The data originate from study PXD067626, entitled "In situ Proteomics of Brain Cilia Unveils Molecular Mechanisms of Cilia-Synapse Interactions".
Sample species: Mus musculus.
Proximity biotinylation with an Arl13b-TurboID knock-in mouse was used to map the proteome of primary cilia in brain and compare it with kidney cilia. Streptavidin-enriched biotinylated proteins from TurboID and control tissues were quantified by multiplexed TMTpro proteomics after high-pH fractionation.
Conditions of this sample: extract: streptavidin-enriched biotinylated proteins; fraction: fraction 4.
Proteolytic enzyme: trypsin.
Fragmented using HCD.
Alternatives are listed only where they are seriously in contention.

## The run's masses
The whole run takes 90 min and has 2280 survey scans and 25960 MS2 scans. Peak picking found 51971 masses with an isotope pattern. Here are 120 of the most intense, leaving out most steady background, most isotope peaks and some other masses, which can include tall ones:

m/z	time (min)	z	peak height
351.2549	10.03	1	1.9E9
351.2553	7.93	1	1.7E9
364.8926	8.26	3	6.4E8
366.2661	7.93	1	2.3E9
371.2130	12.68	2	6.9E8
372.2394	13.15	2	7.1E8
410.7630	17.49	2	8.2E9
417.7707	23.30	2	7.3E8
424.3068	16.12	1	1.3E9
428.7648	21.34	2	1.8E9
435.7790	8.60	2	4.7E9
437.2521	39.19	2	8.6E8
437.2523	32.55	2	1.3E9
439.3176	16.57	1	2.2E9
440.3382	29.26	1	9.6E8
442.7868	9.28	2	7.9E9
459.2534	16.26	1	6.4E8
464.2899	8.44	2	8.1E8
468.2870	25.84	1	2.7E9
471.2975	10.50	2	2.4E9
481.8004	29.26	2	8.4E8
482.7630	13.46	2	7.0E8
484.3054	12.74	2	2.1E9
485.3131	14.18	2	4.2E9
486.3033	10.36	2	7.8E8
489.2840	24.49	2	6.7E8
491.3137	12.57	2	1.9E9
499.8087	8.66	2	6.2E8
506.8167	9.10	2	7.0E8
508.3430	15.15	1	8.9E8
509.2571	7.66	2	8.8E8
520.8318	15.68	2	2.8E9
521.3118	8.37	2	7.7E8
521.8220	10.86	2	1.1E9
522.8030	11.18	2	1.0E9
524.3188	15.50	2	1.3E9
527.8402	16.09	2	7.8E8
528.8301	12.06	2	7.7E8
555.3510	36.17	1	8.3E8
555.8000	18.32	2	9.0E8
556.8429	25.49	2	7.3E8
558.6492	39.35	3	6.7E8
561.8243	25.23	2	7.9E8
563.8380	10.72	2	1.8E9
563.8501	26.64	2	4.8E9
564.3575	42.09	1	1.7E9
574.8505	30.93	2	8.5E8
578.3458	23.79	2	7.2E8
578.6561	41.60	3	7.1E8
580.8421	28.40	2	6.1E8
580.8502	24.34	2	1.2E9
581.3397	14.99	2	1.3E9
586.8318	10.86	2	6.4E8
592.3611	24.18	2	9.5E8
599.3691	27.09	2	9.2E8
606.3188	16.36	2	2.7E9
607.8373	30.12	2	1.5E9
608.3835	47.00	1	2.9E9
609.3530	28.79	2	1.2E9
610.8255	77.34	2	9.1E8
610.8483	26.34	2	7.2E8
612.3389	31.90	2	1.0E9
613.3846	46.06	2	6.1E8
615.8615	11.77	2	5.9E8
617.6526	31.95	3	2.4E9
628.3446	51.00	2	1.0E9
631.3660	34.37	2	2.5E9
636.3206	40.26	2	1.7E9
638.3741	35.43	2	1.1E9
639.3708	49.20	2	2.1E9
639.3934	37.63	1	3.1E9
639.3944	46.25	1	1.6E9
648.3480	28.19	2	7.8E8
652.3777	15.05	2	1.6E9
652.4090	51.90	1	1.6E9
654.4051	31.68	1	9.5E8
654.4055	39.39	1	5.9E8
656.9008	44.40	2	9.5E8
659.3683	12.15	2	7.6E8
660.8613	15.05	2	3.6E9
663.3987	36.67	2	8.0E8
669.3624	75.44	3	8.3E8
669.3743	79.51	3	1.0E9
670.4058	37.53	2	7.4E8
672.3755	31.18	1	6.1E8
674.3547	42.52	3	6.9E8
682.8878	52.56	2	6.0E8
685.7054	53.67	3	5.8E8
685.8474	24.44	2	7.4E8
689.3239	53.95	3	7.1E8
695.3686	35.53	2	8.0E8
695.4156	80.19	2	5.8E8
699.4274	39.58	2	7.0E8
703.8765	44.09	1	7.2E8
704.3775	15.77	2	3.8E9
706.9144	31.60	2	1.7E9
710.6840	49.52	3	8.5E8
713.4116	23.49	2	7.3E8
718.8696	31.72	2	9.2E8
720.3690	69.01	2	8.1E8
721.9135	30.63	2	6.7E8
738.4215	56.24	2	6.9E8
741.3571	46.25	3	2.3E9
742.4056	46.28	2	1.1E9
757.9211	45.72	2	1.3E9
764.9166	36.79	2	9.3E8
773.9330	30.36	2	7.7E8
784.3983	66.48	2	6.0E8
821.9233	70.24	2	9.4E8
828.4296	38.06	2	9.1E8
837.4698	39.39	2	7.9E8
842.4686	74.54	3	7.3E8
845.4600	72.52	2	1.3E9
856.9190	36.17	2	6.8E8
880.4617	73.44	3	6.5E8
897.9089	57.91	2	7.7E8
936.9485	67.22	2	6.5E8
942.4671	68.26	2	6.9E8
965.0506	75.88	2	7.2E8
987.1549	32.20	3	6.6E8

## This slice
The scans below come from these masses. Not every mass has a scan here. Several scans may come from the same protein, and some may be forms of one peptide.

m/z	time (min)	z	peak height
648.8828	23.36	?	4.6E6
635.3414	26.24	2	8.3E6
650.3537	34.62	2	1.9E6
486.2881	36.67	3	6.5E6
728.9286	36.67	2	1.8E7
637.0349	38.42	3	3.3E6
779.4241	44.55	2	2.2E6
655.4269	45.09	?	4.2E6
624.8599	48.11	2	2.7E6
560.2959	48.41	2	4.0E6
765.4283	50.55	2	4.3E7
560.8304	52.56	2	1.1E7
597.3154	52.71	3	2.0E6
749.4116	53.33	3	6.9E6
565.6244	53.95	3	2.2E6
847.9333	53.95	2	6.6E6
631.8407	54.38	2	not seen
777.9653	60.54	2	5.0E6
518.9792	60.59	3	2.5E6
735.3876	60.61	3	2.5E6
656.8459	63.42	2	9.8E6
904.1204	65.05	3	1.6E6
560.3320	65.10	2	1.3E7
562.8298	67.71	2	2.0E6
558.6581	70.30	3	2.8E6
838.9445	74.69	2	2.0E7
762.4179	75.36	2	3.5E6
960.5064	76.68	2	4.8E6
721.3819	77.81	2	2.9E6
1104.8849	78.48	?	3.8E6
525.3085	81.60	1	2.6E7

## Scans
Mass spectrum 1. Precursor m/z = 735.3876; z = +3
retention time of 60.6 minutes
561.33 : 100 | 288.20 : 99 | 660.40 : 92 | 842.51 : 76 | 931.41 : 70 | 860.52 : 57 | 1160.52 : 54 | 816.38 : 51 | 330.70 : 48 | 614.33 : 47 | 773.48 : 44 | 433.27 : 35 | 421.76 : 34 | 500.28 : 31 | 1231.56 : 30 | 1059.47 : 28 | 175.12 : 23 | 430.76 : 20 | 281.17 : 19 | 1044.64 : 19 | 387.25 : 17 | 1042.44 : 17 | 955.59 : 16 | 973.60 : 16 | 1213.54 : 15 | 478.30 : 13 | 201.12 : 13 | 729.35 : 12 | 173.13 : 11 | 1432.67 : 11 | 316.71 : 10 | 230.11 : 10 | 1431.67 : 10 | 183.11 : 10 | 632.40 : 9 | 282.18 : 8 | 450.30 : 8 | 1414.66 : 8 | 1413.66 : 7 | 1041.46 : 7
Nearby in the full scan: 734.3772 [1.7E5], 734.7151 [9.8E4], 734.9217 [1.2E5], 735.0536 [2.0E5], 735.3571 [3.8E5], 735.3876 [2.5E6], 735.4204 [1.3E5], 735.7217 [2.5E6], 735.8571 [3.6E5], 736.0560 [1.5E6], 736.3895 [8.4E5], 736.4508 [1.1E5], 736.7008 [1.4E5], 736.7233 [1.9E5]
Possible sequences:
1) (+304.21)-QQVLSLATQDSDNPDLR 99%
Protein: AP-1 complex subunit beta-1 (Ap1b1, O35643) (or a close relative)
Fragment ions:
173.13 → int LS-CO
175.12 → y1
183.11 → int LS-H2O
201.12 → int LS
230.11 → int TQ
288.20 → y2
433.27 → b1
500.28 → y4
561.33 → b2
614.33 → y5
632.40 → a3
660.40 → b3
729.35 → y6
773.48 → b4
816.38 → y7
842.51 → b5-H2O
860.52 → b5
931.41 → y8
955.59 → b6-H2O
973.60 → b6
1041.46 → y9-H2O
1042.44 → y9-NH3
1044.64 → b7
1059.47 → y9
1160.52 → y10
1213.54 → y11-H2O
1231.56 → y11
1413.66 → y13-H2O
1414.66 → y13-H2O 13C
1431.67 → y13
1432.67 → y13 13C

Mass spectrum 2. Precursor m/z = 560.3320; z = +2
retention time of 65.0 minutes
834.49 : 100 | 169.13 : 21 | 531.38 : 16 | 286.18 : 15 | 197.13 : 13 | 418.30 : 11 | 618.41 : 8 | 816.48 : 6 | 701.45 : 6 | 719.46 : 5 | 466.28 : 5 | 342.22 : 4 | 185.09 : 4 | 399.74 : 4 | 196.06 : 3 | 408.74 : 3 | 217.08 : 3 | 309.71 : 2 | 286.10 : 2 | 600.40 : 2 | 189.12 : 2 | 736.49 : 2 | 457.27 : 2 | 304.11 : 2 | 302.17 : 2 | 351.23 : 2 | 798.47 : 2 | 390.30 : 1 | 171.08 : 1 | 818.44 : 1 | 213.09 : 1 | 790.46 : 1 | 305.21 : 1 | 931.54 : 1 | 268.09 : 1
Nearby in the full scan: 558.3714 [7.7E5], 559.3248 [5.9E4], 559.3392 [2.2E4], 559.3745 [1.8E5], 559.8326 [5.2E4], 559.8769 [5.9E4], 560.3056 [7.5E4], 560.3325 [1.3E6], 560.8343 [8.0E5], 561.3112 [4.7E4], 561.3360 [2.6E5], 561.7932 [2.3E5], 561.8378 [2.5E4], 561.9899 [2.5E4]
Possible sequences:
1) (+304.21)-LLSTDPVA 99%
Protein: AP-1 complex subunit beta-1 (Ap1b1, O35643)
Fragment ions:
169.13 → int PV-CO
185.09 → int DP-CO
189.12 → y2
197.13 → int PV
213.09 → int DP
217.08 → int TD
286.10 → int STD-H2O
286.18 → y3
302.17 → int LST
304.11 → int STD
305.21 → cleaved tag
390.30 → a1
418.30 → b1
531.38 → b2
600.40 → b3-H2O
618.41 → b3
701.45 → b4-H2O
719.46 → b4
816.48 → b5-H2O
834.49 → b5
931.54 → b6

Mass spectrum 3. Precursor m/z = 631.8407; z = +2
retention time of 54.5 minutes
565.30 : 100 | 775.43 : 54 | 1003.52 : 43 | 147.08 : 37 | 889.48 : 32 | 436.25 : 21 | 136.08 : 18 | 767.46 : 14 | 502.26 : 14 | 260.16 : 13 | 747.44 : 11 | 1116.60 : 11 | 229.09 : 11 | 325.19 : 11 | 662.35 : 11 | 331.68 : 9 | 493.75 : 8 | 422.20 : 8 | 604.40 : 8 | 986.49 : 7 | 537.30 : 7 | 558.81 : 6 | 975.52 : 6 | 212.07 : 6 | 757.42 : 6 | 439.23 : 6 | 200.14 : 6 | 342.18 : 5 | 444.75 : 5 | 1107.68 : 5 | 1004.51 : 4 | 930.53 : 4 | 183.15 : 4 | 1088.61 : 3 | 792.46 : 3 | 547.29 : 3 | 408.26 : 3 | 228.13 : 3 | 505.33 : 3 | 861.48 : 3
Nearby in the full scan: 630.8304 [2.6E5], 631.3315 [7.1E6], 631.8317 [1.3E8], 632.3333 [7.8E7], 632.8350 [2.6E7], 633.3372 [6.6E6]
Possible sequences:
1) (+304.21)-MEPLNNLQ 99%
Protein: AP-1 complex subunit beta-1 (Ap1b1, O35643) (or a close relative)
Fragment ions:
147.08 → y1
200.14 → int LN-CO
228.13 → int LN
229.09 → int NN
260.16 → y2
325.19 → int PLN
342.18 → int LNN
408.26 → a1
436.25 → b1
439.23 → int PLNN
537.30 → a2
547.29 → b2-H2O
565.30 → b2
662.35 → b3
747.44 → a4
757.42 → b4-H2O
775.43 → b4
861.48 → a5
889.48 → b5
975.52 → a6
986.49 → b6-NH3
1003.52 → b6
1088.61 → a7
1116.60 → b7

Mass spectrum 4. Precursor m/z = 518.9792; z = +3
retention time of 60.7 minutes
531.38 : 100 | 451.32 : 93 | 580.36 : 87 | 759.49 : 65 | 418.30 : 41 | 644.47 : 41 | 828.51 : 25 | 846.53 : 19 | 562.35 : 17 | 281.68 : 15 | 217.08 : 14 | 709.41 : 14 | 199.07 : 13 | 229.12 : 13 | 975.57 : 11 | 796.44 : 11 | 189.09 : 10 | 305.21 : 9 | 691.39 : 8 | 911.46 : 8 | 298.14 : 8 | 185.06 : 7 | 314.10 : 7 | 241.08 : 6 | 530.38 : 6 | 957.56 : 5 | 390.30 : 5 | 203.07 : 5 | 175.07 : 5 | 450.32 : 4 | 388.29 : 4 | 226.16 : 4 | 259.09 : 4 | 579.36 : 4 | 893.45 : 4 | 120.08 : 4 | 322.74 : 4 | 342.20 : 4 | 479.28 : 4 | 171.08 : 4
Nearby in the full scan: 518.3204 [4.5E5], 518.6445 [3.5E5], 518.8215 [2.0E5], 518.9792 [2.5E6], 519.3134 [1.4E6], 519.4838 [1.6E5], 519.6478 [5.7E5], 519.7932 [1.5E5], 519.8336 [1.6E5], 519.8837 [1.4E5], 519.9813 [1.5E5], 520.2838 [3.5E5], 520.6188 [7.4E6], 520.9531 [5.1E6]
Possible sequences:
1) (+304.21)-LILDSEEK(+304.21) 99%
Protein: FAD synthase (Flad1, Q8R123)
Fragment ions:
175.07 → int DS-CO
185.06 → int DS-H2O
189.09 → int SE-CO
199.07 → int SE-H2O
203.07 → int DS
217.08 → int SE
226.16 → y1(2+)
229.12 → int LD
241.08 → int EE-H2O
259.09 → int EE
281.68 → y2-H2O(2+)
305.21 → cleaved tag
342.20 → int ILD
390.30 → a1
418.30 → b1
451.32 → y1
531.38 → b2
562.35 → y2-H2O
580.36 → y2
644.47 → b3
691.39 → y3-H2O
709.41 → y3
759.49 → b4
796.44 → y4
828.51 → b5-H2O
846.53 → b5
893.45 → y5-H2O
911.46 → y5
957.56 → b6-H2O
975.57 → b6

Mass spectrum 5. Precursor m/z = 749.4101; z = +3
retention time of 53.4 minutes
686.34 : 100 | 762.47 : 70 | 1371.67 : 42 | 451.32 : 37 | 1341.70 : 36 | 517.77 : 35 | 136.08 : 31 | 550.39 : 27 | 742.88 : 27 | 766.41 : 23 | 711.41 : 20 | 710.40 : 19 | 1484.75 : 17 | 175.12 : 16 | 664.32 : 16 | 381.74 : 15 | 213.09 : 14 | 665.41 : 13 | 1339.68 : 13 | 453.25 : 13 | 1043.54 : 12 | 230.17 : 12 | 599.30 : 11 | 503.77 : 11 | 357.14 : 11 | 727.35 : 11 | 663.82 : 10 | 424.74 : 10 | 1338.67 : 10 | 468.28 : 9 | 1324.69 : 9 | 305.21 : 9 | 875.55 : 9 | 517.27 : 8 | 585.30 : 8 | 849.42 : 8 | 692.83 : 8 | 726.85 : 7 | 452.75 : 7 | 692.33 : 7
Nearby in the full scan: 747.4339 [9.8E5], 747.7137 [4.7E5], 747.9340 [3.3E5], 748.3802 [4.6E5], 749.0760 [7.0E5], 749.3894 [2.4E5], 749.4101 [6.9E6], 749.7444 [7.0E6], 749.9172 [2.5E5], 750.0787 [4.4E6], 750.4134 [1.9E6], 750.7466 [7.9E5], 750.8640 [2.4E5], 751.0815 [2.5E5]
Possible sequences:
1) (+304.21)-IREESSYSDIPDVK(+304.21) 99%
Protein: Volume-regulated anion channel subunit LRRC8A (Lrrc8a, Q80WG5)
Fragment ions:
136.08 → imm Y
213.09 → int PD
305.21 → cleaved tag
381.74 → y4(2+)
451.32 → y1
550.39 → y2
585.30 → b7(2+)
665.41 → y3
686.34 → b9(2+)
742.88 → b10(2+)
762.47 → y4
875.55 → y5
1371.67 → b9
1484.75 → b10

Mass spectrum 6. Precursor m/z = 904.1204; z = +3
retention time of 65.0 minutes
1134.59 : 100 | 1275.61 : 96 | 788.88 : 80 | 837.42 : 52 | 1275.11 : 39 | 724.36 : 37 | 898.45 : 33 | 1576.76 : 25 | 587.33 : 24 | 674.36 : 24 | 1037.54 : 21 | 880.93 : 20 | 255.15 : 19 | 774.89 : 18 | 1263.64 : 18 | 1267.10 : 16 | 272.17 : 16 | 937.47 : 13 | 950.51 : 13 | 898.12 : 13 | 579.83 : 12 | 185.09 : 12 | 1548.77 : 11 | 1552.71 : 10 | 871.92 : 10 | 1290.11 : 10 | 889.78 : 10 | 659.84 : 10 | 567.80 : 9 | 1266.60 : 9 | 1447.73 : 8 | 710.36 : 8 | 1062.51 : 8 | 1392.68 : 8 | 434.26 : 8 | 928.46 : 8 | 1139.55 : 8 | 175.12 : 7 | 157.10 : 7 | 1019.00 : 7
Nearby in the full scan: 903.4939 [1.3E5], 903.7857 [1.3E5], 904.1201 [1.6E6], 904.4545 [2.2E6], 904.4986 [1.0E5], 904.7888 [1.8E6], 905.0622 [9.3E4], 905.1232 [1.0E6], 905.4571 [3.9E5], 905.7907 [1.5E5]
Possible sequences:
1) (+304.21)-ERPQLTEC(+57.02)EEPSIYSPAFPR 99%
Protein: Membrane-associated phosphatidylinositol transfer protein 1 (Pitpnm1, O35954)
Fragment ions:
157.10 → int PS-CO
175.12 → y1
185.09 → int PS
255.15 → y2-NH3
272.17 → y2
434.26 → b1
567.80 → y10(2+)
579.83 → b7(2+)
587.33 → y5
659.84 → b8(2+)
674.36 → y6
724.36 → b9(2+)
788.88 → b10(2+)
837.42 → y7
871.92 → b12-H2O(2+)
880.93 → b12(2+)
898.12 → parent-H2O(3+)
898.45 → parent-NH3(3+)
928.46 → b13-H2O(2+)
937.47 → b13(2+)
950.51 → y8
1019.00 → b14(2+)
1037.54 → y9
1062.51 → b15(2+)
1134.59 → y10
1263.64 → y11
1392.68 → y12
1447.73 → b9
1548.77 → a10
1552.71 → y13
1576.76 → b10

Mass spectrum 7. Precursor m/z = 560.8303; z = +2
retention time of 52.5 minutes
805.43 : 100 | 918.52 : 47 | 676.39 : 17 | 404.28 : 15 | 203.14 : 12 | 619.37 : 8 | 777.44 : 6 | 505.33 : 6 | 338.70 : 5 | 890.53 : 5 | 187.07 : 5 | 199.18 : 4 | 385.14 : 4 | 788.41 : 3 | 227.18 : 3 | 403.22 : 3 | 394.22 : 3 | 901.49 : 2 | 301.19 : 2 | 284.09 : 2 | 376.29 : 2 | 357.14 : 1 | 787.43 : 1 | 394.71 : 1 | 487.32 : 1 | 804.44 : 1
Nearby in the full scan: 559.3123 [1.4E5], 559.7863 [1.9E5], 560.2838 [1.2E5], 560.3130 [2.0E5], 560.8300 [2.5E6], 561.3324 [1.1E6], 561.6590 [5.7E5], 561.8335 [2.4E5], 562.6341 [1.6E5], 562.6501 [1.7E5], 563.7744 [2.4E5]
Possible sequences:
1) (+304.21)-VTNGELLA 99%
Protein: Endophilin-B2 (Sh3glb2, Q8R3V5)
Fragment ions:
187.07 → int GE
199.18 → int LL-CO
203.14 → y2
227.18 → int LL
376.29 → a1
404.28 → b1
487.32 → b2-H2O
505.33 → b2
619.37 → b3
676.39 → b4
777.44 → a5
787.43 → b5-H2O
788.41 → b5-NH3
805.43 → b5
890.53 → a6
901.49 → b6-NH3
918.52 → b6

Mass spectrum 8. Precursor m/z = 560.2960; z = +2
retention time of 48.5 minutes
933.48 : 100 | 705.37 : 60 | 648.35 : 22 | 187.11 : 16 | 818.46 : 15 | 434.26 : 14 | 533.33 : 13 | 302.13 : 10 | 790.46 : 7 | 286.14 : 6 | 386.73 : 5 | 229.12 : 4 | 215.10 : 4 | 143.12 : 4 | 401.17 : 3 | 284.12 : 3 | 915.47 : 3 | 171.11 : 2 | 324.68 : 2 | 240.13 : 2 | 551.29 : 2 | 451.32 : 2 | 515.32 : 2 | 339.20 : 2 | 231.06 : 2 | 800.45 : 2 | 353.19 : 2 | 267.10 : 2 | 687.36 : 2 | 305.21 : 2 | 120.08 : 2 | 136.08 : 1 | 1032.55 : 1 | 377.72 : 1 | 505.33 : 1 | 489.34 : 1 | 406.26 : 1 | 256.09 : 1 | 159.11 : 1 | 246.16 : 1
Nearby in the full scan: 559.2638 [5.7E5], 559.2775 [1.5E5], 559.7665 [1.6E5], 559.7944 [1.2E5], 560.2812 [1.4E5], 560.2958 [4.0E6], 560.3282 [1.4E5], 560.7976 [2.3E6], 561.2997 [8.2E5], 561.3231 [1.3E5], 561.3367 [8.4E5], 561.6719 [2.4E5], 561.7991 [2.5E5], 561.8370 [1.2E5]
Possible sequences:
1) (+304.21)-EGDVLDPA 98%
Protein: WD repeat-containing protein 44 (Wdr44, Q6NVE8)
Fragment ions:
187.11 → y2
215.10 → int DV
229.12 → int LD
284.12 → y3-H2O
302.13 → y3
305.21 → cleaved tag
406.26 → a1
434.26 → b1
551.29 → parent-H2O(2+)
687.36 → b4-H2O
705.37 → b4
790.46 → a5
800.45 → b5-H2O
818.46 → b5
915.47 → b6-H2O
933.48 → b6

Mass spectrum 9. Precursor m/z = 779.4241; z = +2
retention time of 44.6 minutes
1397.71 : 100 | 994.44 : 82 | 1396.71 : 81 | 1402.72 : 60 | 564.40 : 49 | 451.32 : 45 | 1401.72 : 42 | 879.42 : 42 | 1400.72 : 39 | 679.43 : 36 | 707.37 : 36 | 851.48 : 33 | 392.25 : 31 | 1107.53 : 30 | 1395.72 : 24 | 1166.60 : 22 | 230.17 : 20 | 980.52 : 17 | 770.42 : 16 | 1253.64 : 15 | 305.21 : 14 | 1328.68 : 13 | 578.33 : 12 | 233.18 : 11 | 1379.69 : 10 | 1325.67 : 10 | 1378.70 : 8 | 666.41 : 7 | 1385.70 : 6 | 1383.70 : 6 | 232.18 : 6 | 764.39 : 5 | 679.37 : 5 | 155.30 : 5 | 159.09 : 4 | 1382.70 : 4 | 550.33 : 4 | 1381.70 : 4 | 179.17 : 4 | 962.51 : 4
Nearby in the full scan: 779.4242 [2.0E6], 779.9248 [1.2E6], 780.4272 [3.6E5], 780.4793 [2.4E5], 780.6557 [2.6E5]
Possible sequences:
1) (+304.21)-SWEGDDIK(+304.21) 99%
Protein: Rho guanine nucleotide exchange factor 7 (Arhgef7, Q9ES28)
Fragment ions:
159.09 → imm W
305.21 → cleaved tag
392.25 → b1
451.32 → y1
550.33 → a2
564.40 → y2
578.33 → b2
679.37 → a3
679.43 → y3
707.37 → b3
764.39 → b4
770.42 → parent-H2O(2+)
851.48 → y5
879.42 → b5
962.51 → y6-H2O
980.52 → y6
994.44 → b6
1107.53 → b7
1166.60 → y7

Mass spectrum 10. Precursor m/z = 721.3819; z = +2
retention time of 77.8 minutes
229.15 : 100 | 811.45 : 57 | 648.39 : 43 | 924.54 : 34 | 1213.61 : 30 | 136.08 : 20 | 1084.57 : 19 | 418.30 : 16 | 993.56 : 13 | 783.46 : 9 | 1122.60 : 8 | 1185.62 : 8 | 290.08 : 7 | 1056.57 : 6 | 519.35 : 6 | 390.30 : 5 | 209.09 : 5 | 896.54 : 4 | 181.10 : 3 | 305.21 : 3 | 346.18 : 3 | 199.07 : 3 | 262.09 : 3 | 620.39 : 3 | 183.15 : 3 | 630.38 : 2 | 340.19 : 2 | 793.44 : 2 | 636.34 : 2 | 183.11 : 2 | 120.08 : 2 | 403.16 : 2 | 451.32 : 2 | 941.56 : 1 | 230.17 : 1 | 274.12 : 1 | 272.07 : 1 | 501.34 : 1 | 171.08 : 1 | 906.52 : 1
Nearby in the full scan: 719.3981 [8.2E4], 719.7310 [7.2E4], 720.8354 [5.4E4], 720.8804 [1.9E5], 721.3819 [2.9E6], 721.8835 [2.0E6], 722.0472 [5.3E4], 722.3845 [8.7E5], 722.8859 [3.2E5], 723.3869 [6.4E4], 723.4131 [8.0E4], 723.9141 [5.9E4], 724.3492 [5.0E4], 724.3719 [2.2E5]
Possible sequences:
1) (+304.21)-ITEYLC(+57.02)EPL 99%
Protein: AP-1 complex subunit beta-1 (Ap1b1, O35643) (or a close relative)
Fragment ions:
136.08 → imm Y
229.15 → y2
262.09 → int C(+57.02)E-CO
272.07 → int C(+57.02)E-H2O
274.12 → int LC(+57.02)
290.08 → int C(+57.02)E
305.21 → cleaved tag
340.19 → y3-H2O
390.30 → a1
403.16 → int LC(+57.02)E
418.30 → b1
501.34 → b2-H2O
519.35 → b2
620.39 → a3
630.38 → b3-H2O
648.39 → b3
783.46 → a4
793.44 → b4-H2O
811.45 → b4
896.54 → a5
906.52 → b5-H2O
924.54 → b5
1056.57 → a6
1084.57 → b6
1185.62 → a7
1213.61 → b7

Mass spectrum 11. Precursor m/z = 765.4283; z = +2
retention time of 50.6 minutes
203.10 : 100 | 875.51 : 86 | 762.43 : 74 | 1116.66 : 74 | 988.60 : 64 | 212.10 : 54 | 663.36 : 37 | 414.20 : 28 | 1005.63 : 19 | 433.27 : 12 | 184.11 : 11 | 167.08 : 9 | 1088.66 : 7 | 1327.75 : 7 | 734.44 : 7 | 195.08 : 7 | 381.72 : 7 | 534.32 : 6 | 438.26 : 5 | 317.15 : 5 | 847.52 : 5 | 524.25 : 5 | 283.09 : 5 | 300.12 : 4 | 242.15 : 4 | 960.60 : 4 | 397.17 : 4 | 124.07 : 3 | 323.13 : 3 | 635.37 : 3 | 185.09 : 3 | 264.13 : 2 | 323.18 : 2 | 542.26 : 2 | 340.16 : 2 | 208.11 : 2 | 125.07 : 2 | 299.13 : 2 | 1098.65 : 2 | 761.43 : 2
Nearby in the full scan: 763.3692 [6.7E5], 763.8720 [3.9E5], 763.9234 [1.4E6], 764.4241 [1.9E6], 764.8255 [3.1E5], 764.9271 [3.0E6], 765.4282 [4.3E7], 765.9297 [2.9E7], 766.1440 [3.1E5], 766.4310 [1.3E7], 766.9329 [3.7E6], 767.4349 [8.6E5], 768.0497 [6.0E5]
Possible sequences:
1) (+304.21)-QTEVLLQPNPS 99%
Protein: Endophilin-B2 (Sh3glb2, Q8R3V5)
Fragment ions:
184.11 → int PN-CO
185.09 → y2-H2O
203.10 → y2
212.10 → int PN
242.15 → int LQ
299.13 → y3-H2O
300.12 → y3-NH3
317.15 → y3
340.16 → int QPN
397.17 → y4-NH3
414.20 → y4
433.27 → b1
524.25 → y5-H2O
534.32 → b2
542.26 → y5
635.37 → a3
663.36 → b3
734.44 → a4
762.43 → b4
847.52 → a5
875.51 → b5
960.60 → a6
988.60 → b6
1088.66 → a7
1098.65 → b7-H2O
1116.66 → b7
1327.75 → b9

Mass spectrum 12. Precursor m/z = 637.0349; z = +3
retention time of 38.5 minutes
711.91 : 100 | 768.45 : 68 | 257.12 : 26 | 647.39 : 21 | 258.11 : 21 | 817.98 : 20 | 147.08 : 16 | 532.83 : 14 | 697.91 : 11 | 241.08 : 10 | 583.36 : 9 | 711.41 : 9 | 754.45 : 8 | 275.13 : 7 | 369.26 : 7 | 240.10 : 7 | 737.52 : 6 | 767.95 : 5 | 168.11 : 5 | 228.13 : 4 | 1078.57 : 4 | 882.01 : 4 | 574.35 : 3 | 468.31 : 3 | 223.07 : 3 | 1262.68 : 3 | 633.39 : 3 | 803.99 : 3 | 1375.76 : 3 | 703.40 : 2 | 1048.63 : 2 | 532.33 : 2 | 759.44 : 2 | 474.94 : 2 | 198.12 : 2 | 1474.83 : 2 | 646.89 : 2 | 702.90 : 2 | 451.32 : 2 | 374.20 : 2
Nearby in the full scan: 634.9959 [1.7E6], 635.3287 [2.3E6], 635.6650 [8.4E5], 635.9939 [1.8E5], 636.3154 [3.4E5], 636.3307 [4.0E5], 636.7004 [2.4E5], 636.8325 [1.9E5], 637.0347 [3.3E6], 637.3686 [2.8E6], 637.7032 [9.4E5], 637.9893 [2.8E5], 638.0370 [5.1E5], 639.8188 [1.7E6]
Possible sequences:
1) (+304.21)-K(+304.21)PTETQELVQQ 99%
Protein: AP-1 complex subunit beta-1 (Ap1b1, O35643)
Fragment ions:
147.08 → y1
228.13 → int VQ
257.12 → y2-H2O
258.11 → y2-NH3
275.13 → y2
369.26 → b1(2+)
374.20 → y3
468.31 → b3(2+)
532.83 → b4(2+)
574.35 → b5-H2O(2+)
583.36 → b5(2+)
647.39 → b6(2+)
702.90 → b7-H2O(2+)
703.40 → b7-NH3(2+)
711.91 → b7(2+)
737.52 → b1
759.44 → b8-H2O(2+)
768.45 → b8(2+)
817.98 → b9(2+)
882.01 → b10(2+)

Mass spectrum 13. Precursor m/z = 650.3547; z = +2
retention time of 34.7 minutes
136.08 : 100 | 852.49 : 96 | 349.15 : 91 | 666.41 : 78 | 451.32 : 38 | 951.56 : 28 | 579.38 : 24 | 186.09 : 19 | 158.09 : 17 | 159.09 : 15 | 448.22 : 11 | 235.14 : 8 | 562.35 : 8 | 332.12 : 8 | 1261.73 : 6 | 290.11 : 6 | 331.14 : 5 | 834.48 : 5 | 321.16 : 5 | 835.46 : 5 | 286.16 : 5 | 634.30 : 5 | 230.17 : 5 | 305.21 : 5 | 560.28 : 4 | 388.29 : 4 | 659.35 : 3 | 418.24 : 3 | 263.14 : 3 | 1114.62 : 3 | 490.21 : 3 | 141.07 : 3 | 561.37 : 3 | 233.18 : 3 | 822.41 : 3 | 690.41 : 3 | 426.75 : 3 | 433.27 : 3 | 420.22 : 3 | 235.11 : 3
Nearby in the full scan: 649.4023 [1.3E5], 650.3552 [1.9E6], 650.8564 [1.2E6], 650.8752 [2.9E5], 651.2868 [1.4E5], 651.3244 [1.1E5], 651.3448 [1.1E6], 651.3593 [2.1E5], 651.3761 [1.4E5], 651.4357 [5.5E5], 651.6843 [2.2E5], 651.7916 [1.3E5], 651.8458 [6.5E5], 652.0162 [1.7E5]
Possible sequences:
1) NAYVWSQK(+304.21) 99%
Protein: Actin-related protein 2/3 complex subunit 1A (Arpc1a, Q9R0Q6)
Fragment ions:
136.08 → imm Y
158.09 → a2
159.09 → imm W
186.09 → b2
235.11 → int AY
235.14 → int YV-CO
263.14 → int YV
286.16 → int VW
305.21 → cleaved tag
321.16 → a3
331.14 → b3-H2O
332.12 → b3-NH3
349.15 → b3
418.24 → y4-NH3(2+)
420.22 → a4
426.75 → y4(2+)
448.22 → b4
451.32 → y1
561.37 → y2-H2O
562.35 → y2-NH3
579.38 → y2
634.30 → b5
666.41 → y3
834.48 → y4-H2O
835.46 → y4-NH3
852.49 → y4
951.56 → y5
1114.62 → y6

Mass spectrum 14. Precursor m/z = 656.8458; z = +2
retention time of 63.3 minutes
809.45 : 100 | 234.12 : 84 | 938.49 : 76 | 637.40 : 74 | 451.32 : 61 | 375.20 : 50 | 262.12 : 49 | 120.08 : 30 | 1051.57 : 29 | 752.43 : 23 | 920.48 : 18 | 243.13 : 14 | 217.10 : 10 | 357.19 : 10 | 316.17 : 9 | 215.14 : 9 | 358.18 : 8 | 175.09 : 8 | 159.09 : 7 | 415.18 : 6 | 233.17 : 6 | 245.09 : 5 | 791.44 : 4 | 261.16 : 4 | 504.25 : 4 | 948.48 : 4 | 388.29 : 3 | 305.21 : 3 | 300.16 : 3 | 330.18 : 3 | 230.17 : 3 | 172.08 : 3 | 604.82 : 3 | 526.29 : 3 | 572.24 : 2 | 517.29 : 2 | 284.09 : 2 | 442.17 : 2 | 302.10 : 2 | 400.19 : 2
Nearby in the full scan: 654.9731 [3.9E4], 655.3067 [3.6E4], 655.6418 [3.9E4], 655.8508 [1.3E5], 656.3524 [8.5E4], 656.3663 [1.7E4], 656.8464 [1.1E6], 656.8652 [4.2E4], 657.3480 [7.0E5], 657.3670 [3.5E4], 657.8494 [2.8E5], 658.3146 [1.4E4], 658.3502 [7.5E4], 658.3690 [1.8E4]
Possible sequences:
1) NFLEGDWK(+304.21) 99%
Protein: Endophilin-B2 (Sh3glb2, Q8R3V5)
Fragment ions:
120.08 → imm F
159.09 → imm W
215.14 → int LE-CO
233.17 → int FL-CO
234.12 → a2
243.13 → int LE
245.09 → b2-NH3
261.16 → int FL
262.12 → b2
284.09 → int EGD-H2O
300.16 → int LEG
302.10 → int EGD
305.21 → cleaved tag
357.19 → b3-H2O
358.18 → b3-NH3
375.20 → b3
415.18 → int LEGD
451.32 → y1
504.25 → b4
517.29 → y6-H2O(2+)
526.29 → y6(2+)
637.40 → y2
752.43 → y3
791.44 → y4-H2O
809.45 → y4
920.48 → y5-H2O
938.49 → y5
1051.57 → y6

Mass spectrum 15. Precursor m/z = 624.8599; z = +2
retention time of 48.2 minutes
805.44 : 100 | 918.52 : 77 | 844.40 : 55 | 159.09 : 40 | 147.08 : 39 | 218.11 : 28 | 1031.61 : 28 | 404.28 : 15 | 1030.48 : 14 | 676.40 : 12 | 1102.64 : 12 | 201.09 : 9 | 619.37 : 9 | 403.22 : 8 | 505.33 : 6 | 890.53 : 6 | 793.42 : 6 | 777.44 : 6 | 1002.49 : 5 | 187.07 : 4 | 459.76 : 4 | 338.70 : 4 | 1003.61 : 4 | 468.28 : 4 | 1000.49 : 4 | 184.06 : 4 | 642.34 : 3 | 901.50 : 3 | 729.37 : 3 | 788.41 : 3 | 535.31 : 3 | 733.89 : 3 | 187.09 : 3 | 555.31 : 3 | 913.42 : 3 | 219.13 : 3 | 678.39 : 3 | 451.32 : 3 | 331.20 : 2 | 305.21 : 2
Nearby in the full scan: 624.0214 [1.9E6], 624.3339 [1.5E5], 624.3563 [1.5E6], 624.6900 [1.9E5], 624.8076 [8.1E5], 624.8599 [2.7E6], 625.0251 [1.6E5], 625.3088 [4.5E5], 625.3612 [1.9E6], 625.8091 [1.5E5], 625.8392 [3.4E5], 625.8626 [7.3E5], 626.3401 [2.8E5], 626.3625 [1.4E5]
Relative to scan 7, the neutral mass is about 128.06 Da heavier. Recurring here: that scan's b1, b2, b3, b4, b5 and b6. Moved by the same mass: scan 7's y2 to 331.20 (y3 here).
Possible sequences:
1) (+304.21)-VTNGELLAQ 99%
Protein: Endophilin-B2 (Sh3glb2, Q8R3V5)
Fragment ions:
147.08 → y1
187.07 → int GE
201.09 → y2-NH3
218.11 → y2
305.21 → cleaved tag
331.20 → y3
404.28 → b1
505.33 → b2
555.31 → y5-H2O
619.37 → b3
676.40 → b4
777.44 → a5
788.41 → b5-NH3
805.44 → b5
890.53 → a6
901.50 → b6-NH3
918.52 → b6
1003.61 → a7
1031.61 → b7
1102.64 → b8

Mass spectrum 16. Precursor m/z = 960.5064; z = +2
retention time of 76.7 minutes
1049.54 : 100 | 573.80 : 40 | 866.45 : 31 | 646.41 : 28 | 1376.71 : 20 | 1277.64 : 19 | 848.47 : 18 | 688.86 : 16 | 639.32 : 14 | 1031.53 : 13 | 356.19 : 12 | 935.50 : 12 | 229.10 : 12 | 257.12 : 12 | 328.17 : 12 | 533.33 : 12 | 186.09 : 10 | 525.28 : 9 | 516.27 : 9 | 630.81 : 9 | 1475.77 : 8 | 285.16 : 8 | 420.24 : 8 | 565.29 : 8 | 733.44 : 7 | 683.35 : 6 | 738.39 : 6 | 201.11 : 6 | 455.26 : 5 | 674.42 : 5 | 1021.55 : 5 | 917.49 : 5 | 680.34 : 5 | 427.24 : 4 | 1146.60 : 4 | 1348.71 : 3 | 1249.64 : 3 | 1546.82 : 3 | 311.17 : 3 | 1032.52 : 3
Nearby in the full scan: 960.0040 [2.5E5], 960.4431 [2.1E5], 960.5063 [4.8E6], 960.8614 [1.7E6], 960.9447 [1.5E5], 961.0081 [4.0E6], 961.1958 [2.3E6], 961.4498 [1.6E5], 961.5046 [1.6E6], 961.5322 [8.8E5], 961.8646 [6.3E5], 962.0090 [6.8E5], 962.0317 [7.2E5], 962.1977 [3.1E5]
Possible sequences:
1) (+304.21)-DLISDSNPMVVANAVA 99%
Protein: AP-1 complex subunit beta-1 (Ap1b1, O35643)
Fragment ions:
186.09 → int AN
201.11 → int PM-CO
229.10 → int PM
257.12 → int ANA
285.16 → int VAN
328.17 → int PMV
356.19 → y4-H2O
420.24 → b1
427.24 → int PMVV
533.33 → b2
646.41 → b3
733.44 → b4
848.47 → b5
917.49 → b6-H2O
935.50 → b6
1021.55 → a7
1031.53 → b7-H2O
1032.52 → b7-NH3
1049.54 → b7
1146.60 → b8
1249.64 → a9
1277.64 → b9
1348.71 → a10
1376.71 → b10
1475.77 → b11
1546.82 → b12

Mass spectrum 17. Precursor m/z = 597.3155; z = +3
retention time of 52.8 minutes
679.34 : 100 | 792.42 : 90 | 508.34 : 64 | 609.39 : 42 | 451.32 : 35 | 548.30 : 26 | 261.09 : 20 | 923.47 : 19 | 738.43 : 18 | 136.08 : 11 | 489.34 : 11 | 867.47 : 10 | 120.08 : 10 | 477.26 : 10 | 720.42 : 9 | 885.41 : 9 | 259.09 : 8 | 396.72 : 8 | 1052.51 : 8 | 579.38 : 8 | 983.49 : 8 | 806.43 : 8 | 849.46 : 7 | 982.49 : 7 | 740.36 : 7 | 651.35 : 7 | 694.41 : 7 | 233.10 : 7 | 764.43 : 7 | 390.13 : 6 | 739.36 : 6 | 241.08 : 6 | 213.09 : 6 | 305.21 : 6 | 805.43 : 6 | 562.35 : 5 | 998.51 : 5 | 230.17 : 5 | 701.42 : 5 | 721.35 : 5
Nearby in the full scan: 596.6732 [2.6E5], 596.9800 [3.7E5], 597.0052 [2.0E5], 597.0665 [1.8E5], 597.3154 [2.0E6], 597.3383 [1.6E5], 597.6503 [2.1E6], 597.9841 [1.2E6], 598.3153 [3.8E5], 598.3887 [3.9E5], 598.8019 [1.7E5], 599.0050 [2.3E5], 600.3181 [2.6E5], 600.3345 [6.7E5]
Possible sequences:
1) (+304.21)-GDAMIMEETGK(+304.21) 99%
Protein: Proliferation-associated protein 2G4 (Pa2g4, P50580)
Fragment ions:
233.10 → int ME-CO
241.08 → int EE-H2O
259.09 → int EE
261.09 → int ME
305.21 → cleaved tag
390.13 → int MEE
451.32 → y1
477.26 → b2
508.34 → y2
548.30 → b3
609.39 → y3
651.35 → a4
679.34 → b4
720.42 → y4-H2O
738.43 → y4
764.43 → a5
792.42 → b5
849.46 → y5-H2O
867.47 → y5
923.47 → b6
998.51 → y6
1052.51 → b7

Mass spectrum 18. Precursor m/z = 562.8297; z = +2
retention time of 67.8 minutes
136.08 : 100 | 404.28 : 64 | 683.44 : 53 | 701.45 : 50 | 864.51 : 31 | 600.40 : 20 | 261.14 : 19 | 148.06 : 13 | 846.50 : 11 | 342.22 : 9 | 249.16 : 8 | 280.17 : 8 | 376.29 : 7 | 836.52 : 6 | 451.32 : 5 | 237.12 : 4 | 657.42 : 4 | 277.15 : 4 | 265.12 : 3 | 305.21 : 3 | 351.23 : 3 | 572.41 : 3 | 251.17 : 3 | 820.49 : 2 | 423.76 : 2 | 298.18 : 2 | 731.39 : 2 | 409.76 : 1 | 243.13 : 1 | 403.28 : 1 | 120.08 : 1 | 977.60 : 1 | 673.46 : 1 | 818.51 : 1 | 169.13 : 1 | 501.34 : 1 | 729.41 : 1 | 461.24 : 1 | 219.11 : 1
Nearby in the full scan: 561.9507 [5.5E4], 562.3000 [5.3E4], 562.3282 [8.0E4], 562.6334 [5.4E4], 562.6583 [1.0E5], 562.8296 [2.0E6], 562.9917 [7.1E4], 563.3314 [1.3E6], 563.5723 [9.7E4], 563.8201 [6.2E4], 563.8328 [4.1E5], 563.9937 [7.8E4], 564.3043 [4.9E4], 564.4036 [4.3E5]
Possible sequences:
1) (+304.21)-VPVTYLE 99%
Protein: Endophilin-B2 (Sh3glb2, Q8R3V5)
Fragment ions:
136.08 → imm Y
148.06 → y1
237.12 → int TY-CO
243.13 → y2-H2O
249.16 → int YL-CO
261.14 → y2
265.12 → int TY
277.15 → int YL
280.17 → int PVT-H2O
298.18 → int PVT
305.21 → cleaved tag
376.29 → a1
404.28 → b1
461.24 → int PVTY
501.34 → b2
572.41 → a3
600.40 → b3
673.46 → a4
683.44 → b4-H2O
701.45 → b4
836.52 → a5
846.50 → b5-H2O
864.51 → b5
977.60 → b6

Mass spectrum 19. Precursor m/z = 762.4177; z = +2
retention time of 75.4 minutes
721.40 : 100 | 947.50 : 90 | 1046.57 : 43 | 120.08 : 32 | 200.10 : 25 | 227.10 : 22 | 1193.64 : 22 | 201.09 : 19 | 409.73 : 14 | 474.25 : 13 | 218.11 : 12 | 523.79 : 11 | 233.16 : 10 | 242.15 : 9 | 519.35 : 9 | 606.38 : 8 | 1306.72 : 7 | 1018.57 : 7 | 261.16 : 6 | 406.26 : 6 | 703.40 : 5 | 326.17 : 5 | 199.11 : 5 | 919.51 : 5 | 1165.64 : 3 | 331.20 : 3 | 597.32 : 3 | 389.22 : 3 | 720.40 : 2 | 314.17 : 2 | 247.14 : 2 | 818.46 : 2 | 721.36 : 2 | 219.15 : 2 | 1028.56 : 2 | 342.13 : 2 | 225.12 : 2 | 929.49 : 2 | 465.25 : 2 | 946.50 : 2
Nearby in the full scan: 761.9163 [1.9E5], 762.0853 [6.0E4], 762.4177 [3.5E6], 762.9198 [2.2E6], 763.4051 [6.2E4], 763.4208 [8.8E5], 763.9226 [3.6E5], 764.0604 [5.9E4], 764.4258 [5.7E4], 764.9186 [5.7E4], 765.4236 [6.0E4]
Possible sequences:
1) (+304.21)-TISDPEVFLQA 99%
Protein: Rho guanine nucleotide exchange factor 7 (Arhgef7, Q9ES28)
Fragment ions:
120.08 → imm F
199.11 → int PE-CO
200.10 → y2-H2O
201.09 → y2-NH3
218.11 → y2
219.15 → int VF-CO
227.10 → int PE
233.16 → int FL-CO
242.15 → int LQ
247.14 → int VF
261.16 → int FL
314.17 → y3-NH3
326.17 → int PEV
331.20 → y3
342.13 → int DPE
389.22 → int FLQ
406.26 → b1
519.35 → b2
606.38 → b3
703.40 → b4-H2O
721.40 → b4
818.46 → b5
919.51 → a6
929.49 → b6-H2O
947.50 → b6
1018.57 → a7
1028.56 → b7-H2O
1046.57 → b7
1165.64 → a8
1193.64 → b8
1306.72 → b9

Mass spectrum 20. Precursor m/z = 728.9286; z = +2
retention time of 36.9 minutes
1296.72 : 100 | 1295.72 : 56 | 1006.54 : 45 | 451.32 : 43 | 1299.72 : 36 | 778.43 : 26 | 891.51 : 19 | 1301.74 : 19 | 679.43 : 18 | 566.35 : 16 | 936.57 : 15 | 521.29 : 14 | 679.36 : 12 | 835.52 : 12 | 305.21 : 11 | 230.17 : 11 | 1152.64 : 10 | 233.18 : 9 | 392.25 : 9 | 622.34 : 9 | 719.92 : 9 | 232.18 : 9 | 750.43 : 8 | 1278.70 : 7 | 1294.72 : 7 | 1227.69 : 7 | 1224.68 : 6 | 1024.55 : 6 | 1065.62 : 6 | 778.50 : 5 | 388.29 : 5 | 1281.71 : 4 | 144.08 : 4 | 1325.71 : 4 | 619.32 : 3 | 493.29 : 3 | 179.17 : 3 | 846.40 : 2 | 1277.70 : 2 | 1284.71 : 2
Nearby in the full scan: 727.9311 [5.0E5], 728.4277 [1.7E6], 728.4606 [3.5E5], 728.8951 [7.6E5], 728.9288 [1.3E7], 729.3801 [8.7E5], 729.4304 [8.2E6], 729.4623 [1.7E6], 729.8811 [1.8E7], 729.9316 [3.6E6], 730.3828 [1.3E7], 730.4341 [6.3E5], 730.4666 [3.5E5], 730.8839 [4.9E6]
Possible sequences:
1) (+304.21)-SETGVLDK(+304.21) 99%
Protein: Volume-regulated anion channel subunit LRRC8A (Lrrc8a, Q80WG5)
Fragment ions:
305.21 → cleaved tag
392.25 → b1
451.32 → y1
493.29 → a2
521.29 → b2
566.35 → y2
622.34 → b3
679.36 → b4
679.43 → y3
719.92 → parent-H2O(2+)
750.43 → a5
778.43 → b5
778.50 → y4
835.52 → y5
891.51 → b6
936.57 → y6
1006.54 → b7
1065.62 → y7

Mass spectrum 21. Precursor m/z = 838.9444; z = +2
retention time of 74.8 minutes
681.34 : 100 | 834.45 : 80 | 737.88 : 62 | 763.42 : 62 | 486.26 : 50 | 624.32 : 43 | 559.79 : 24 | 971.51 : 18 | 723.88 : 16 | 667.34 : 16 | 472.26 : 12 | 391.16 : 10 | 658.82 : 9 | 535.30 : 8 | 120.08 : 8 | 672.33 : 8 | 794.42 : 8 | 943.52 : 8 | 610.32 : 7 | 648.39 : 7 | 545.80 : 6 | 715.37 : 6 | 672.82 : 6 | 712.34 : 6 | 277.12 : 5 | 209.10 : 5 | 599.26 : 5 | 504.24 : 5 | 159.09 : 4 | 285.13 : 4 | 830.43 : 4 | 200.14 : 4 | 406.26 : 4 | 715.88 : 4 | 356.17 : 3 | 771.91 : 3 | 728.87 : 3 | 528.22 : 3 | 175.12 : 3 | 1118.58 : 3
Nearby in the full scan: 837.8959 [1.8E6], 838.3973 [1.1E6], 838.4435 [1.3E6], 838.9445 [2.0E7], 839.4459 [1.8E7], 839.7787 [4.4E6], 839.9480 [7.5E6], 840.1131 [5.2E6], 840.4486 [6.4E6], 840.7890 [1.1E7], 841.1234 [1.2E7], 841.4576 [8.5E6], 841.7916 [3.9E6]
Possible sequences:
1) (+304.21)-TELDAHFENLLA 99%
Protein: Endophilin-B2 (Sh3glb2, Q8R3V5)
Fragment ions:
120.08 → imm F
209.10 → int AH
277.12 → int FE
285.13 → int HF
356.17 → int AHF
391.16 → int FEN
406.26 → b1
486.26 → b6(2+)
504.24 → int FENL
528.22 → int HFEN
535.30 → b2
559.79 → b7(2+)
624.32 → b8(2+)
648.39 → b3
672.33 → b9-H2O(2+)
672.82 → b9-NH3(2+)
681.34 → b9(2+)
728.87 → b10-H2O(2+)
737.88 → b10(2+)
763.42 → b4
794.42 → b11(2+)
830.43 → parent-NH3(2+)
834.45 → b5
943.52 → a6
971.51 → b6
1118.58 → b7

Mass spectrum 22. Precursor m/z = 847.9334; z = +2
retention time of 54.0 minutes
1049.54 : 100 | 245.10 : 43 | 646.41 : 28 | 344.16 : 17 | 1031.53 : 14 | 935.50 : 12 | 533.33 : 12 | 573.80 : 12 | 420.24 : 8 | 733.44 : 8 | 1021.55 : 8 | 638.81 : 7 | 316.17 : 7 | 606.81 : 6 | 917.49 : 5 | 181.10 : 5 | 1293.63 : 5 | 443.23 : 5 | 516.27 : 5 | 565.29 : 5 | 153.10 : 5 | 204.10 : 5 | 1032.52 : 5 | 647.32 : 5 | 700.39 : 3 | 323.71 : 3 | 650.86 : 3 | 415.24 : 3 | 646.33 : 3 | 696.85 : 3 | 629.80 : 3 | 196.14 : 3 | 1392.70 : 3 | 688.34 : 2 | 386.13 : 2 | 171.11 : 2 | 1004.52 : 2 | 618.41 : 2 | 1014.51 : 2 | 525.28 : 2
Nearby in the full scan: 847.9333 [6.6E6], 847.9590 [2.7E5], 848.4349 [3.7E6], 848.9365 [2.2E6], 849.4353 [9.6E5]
Compared with scan 16, this peptide measures about 225.15 Da lighter. The peaks in common include that scan's b1, b2, b3, b4, b6 and b7.
Possible sequences:
1) (+304.21)-DLISDSNPM(+15.99)VVAN 99%
Protein: AP-1 complex subunit beta-1 (Ap1b1, O35643)
Fragment ions:
171.11 → int VA
204.10 → y2
245.10 → int PM(+15.99)
344.16 → int PM(+15.99)V
420.24 → b1
443.23 → int PM(+15.99)VV
533.33 → b2
618.41 → a3
646.33 → y6
646.41 → b3
733.44 → b4
917.49 → b6-H2O
935.50 → b6
1021.55 → a7
1031.53 → b7-H2O
1032.52 → b7-NH3
1049.54 → b7
1293.63 → b9
1392.70 → b10

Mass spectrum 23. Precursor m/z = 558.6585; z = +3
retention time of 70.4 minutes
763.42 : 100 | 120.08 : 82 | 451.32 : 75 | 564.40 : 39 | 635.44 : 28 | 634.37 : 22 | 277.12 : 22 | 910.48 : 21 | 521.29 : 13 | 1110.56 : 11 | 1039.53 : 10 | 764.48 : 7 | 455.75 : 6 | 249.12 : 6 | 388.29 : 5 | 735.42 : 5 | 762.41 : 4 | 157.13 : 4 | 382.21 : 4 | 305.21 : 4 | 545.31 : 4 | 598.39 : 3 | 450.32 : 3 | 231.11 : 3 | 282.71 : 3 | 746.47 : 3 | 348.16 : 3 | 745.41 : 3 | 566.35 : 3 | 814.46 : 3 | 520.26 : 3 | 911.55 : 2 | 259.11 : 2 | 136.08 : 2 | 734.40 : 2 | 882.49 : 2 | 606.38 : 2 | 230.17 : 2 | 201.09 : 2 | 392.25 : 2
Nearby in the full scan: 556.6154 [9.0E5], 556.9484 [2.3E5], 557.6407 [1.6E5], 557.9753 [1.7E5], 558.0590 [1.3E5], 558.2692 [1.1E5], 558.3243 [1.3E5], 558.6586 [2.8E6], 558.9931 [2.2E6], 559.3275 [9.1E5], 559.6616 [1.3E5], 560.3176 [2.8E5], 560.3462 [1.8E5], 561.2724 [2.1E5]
Possible sequences:
1) (+304.21)-SELEFEALK(+304.21) 99%
Protein: WD repeat-containing protein 44 (Wdr44, Q6NVE8)
Fragment ions:
120.08 → imm F
201.09 → int EA
249.12 → int EF-CO
259.11 → int EF-H2O
277.12 → int EF
282.71 → y2(2+)
305.21 → cleaved tag
348.16 → int FEA
392.25 → b1
451.32 → y1
521.29 → b2
564.40 → y2
606.38 → a3
634.37 → b3
635.44 → y3
735.42 → a4
745.41 → b4-H2O
746.47 → y4-H2O
763.42 → b4
764.48 → y4
882.49 → a5
910.48 → b5
911.55 → y5
1039.53 → b6
1110.56 → b7

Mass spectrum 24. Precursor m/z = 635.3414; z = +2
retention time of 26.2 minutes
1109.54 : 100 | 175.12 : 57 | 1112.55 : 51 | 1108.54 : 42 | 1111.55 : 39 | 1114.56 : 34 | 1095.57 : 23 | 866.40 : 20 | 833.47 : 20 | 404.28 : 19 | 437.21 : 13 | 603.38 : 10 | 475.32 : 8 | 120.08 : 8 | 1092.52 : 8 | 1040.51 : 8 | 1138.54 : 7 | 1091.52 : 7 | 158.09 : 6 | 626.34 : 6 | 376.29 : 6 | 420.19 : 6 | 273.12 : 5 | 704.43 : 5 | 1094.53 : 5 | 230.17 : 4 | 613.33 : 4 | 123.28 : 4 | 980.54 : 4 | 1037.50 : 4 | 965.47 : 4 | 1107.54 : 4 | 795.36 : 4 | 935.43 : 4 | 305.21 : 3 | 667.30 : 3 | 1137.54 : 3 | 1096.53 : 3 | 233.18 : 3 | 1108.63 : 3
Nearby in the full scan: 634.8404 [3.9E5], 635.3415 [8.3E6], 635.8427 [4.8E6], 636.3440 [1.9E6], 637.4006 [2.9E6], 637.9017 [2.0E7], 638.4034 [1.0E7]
Possible sequences:
1) (+304.21)-VAQTEFDR 99%
Protein: Endophilin-B2 (Sh3glb2, Q8R3V5)
Fragment ions:
120.08 → imm F
158.09 → y1-NH3
175.12 → y1
273.12 → y2-NH3
305.21 → cleaved tag
376.29 → a1
404.28 → b1
420.19 → y3-NH3
437.21 → y3
475.32 → b2
603.38 → b3
626.34 → parent-H2O(2+)
667.30 → y5
704.43 → b4
795.36 → y6
833.47 → b5
866.40 → y7
980.54 → b6
1095.57 → b7

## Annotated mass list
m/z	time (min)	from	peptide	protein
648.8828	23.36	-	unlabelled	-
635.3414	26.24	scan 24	(+304.21)-VAQTEFDR	Sh3glb2
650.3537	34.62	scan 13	NAYVWSQK(+304.21)	Arpc1a
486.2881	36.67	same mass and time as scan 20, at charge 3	(+304.21)-SETGVLDK(+304.21)	Lrrc8a
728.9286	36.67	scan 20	(+304.21)-SETGVLDK(+304.21)	Lrrc8a
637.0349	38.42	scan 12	(+304.21)-K(+304.21)PTETQELVQQ	Ap1b1
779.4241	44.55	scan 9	(+304.21)-SWEGDDIK(+304.21)	Arhgef7
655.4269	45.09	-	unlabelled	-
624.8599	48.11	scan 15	(+304.21)-VTNGELLAQ	Sh3glb2
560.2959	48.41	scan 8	(+304.21)-EGDVLDPA	Wdr44
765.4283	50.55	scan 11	(+304.21)-QTEVLLQPNPS	Sh3glb2
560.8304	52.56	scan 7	(+304.21)-VTNGELLA	Sh3glb2
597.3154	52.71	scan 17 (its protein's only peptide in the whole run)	(+304.21)-GDAMIMEETGK(+304.21)	Pa2g4 (rests on one peptide)
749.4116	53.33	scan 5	(+304.21)-IREESSYSDIPDVK(+304.21)	Lrrc8a
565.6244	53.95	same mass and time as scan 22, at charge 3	(+304.21)-DLISDSNPM(+15.99)VVAN	Ap1b1
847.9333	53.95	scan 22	(+304.21)-DLISDSNPM(+15.99)VVAN	Ap1b1
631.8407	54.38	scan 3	(+304.21)-MEPLNNLQ	Ap1b1 (or a close relative)
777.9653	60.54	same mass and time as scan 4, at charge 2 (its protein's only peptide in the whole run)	(+304.21)-LILDSEEK(+304.21)	Flad1 (rests on one peptide)
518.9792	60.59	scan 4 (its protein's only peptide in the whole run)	(+304.21)-LILDSEEK(+304.21)	Flad1 (rests on one peptide)
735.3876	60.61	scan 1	(+304.21)-QQVLSLATQDSDNPDLR	Ap1b1 (or a close relative)
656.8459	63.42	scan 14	NFLEGDWK(+304.21)	Sh3glb2
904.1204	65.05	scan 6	(+304.21)-ERPQLTEC(+57.02)EEPSIYSPAFPR	Pitpnm1
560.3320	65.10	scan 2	(+304.21)-LLSTDPVA	Ap1b1
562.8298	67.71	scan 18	(+304.21)-VPVTYLE	Sh3glb2
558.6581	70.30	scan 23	(+304.21)-SELEFEALK(+304.21)	Wdr44
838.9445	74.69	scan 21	(+304.21)-TELDAHFENLLA	Sh3glb2
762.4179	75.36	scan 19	(+304.21)-TISDPEVFLQA	Arhgef7
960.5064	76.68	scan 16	(+304.21)-DLISDSNPMVVANAVA	Ap1b1
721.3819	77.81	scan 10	(+304.21)-ITEYLC(+57.02)EPL	Ap1b1 (or a close relative)
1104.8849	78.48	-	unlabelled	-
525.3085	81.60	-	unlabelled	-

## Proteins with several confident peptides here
- Scans 1, 2, 3, 10, 12, 16 and 22: 7 peptides of AP-1 complex subunit beta-1 (Ap1b1, O35643). These scans cover residues 118-126, 167-182, 495-520, 529-536 and 803-810 of its 943 residues. 3 of the peptides could also come from a close relative.
- Scans 5 and 20: 2 peptides of Volume-regulated anion channel subunit LRRC8A (Lrrc8a, Q80WG5). These scans cover residues 227-234 and 356-369 of its 810 residues.
- Scans 7, 11, 14, 15, 18, 21 and 24: 7 peptides of Endophilin-B2 (Sh3glb2, Q8R3V5). These scans cover residues 33-44, 59-69, 88-96, 146-153, 223-230 and 391-397 of its 400 residues.
- Scans 8 and 23: 2 peptides of WD repeat-containing protein 44 (Wdr44, Q6NVE8). These scans cover residues 188-195 and 264-272 of its 915 residues.
- Scans 9 and 19: 2 peptides of Rho guanine nucleotide exchange factor 7 (Arhgef7, Q9ES28). These scans cover residues 23-33 and 447-454 of its 862 residues.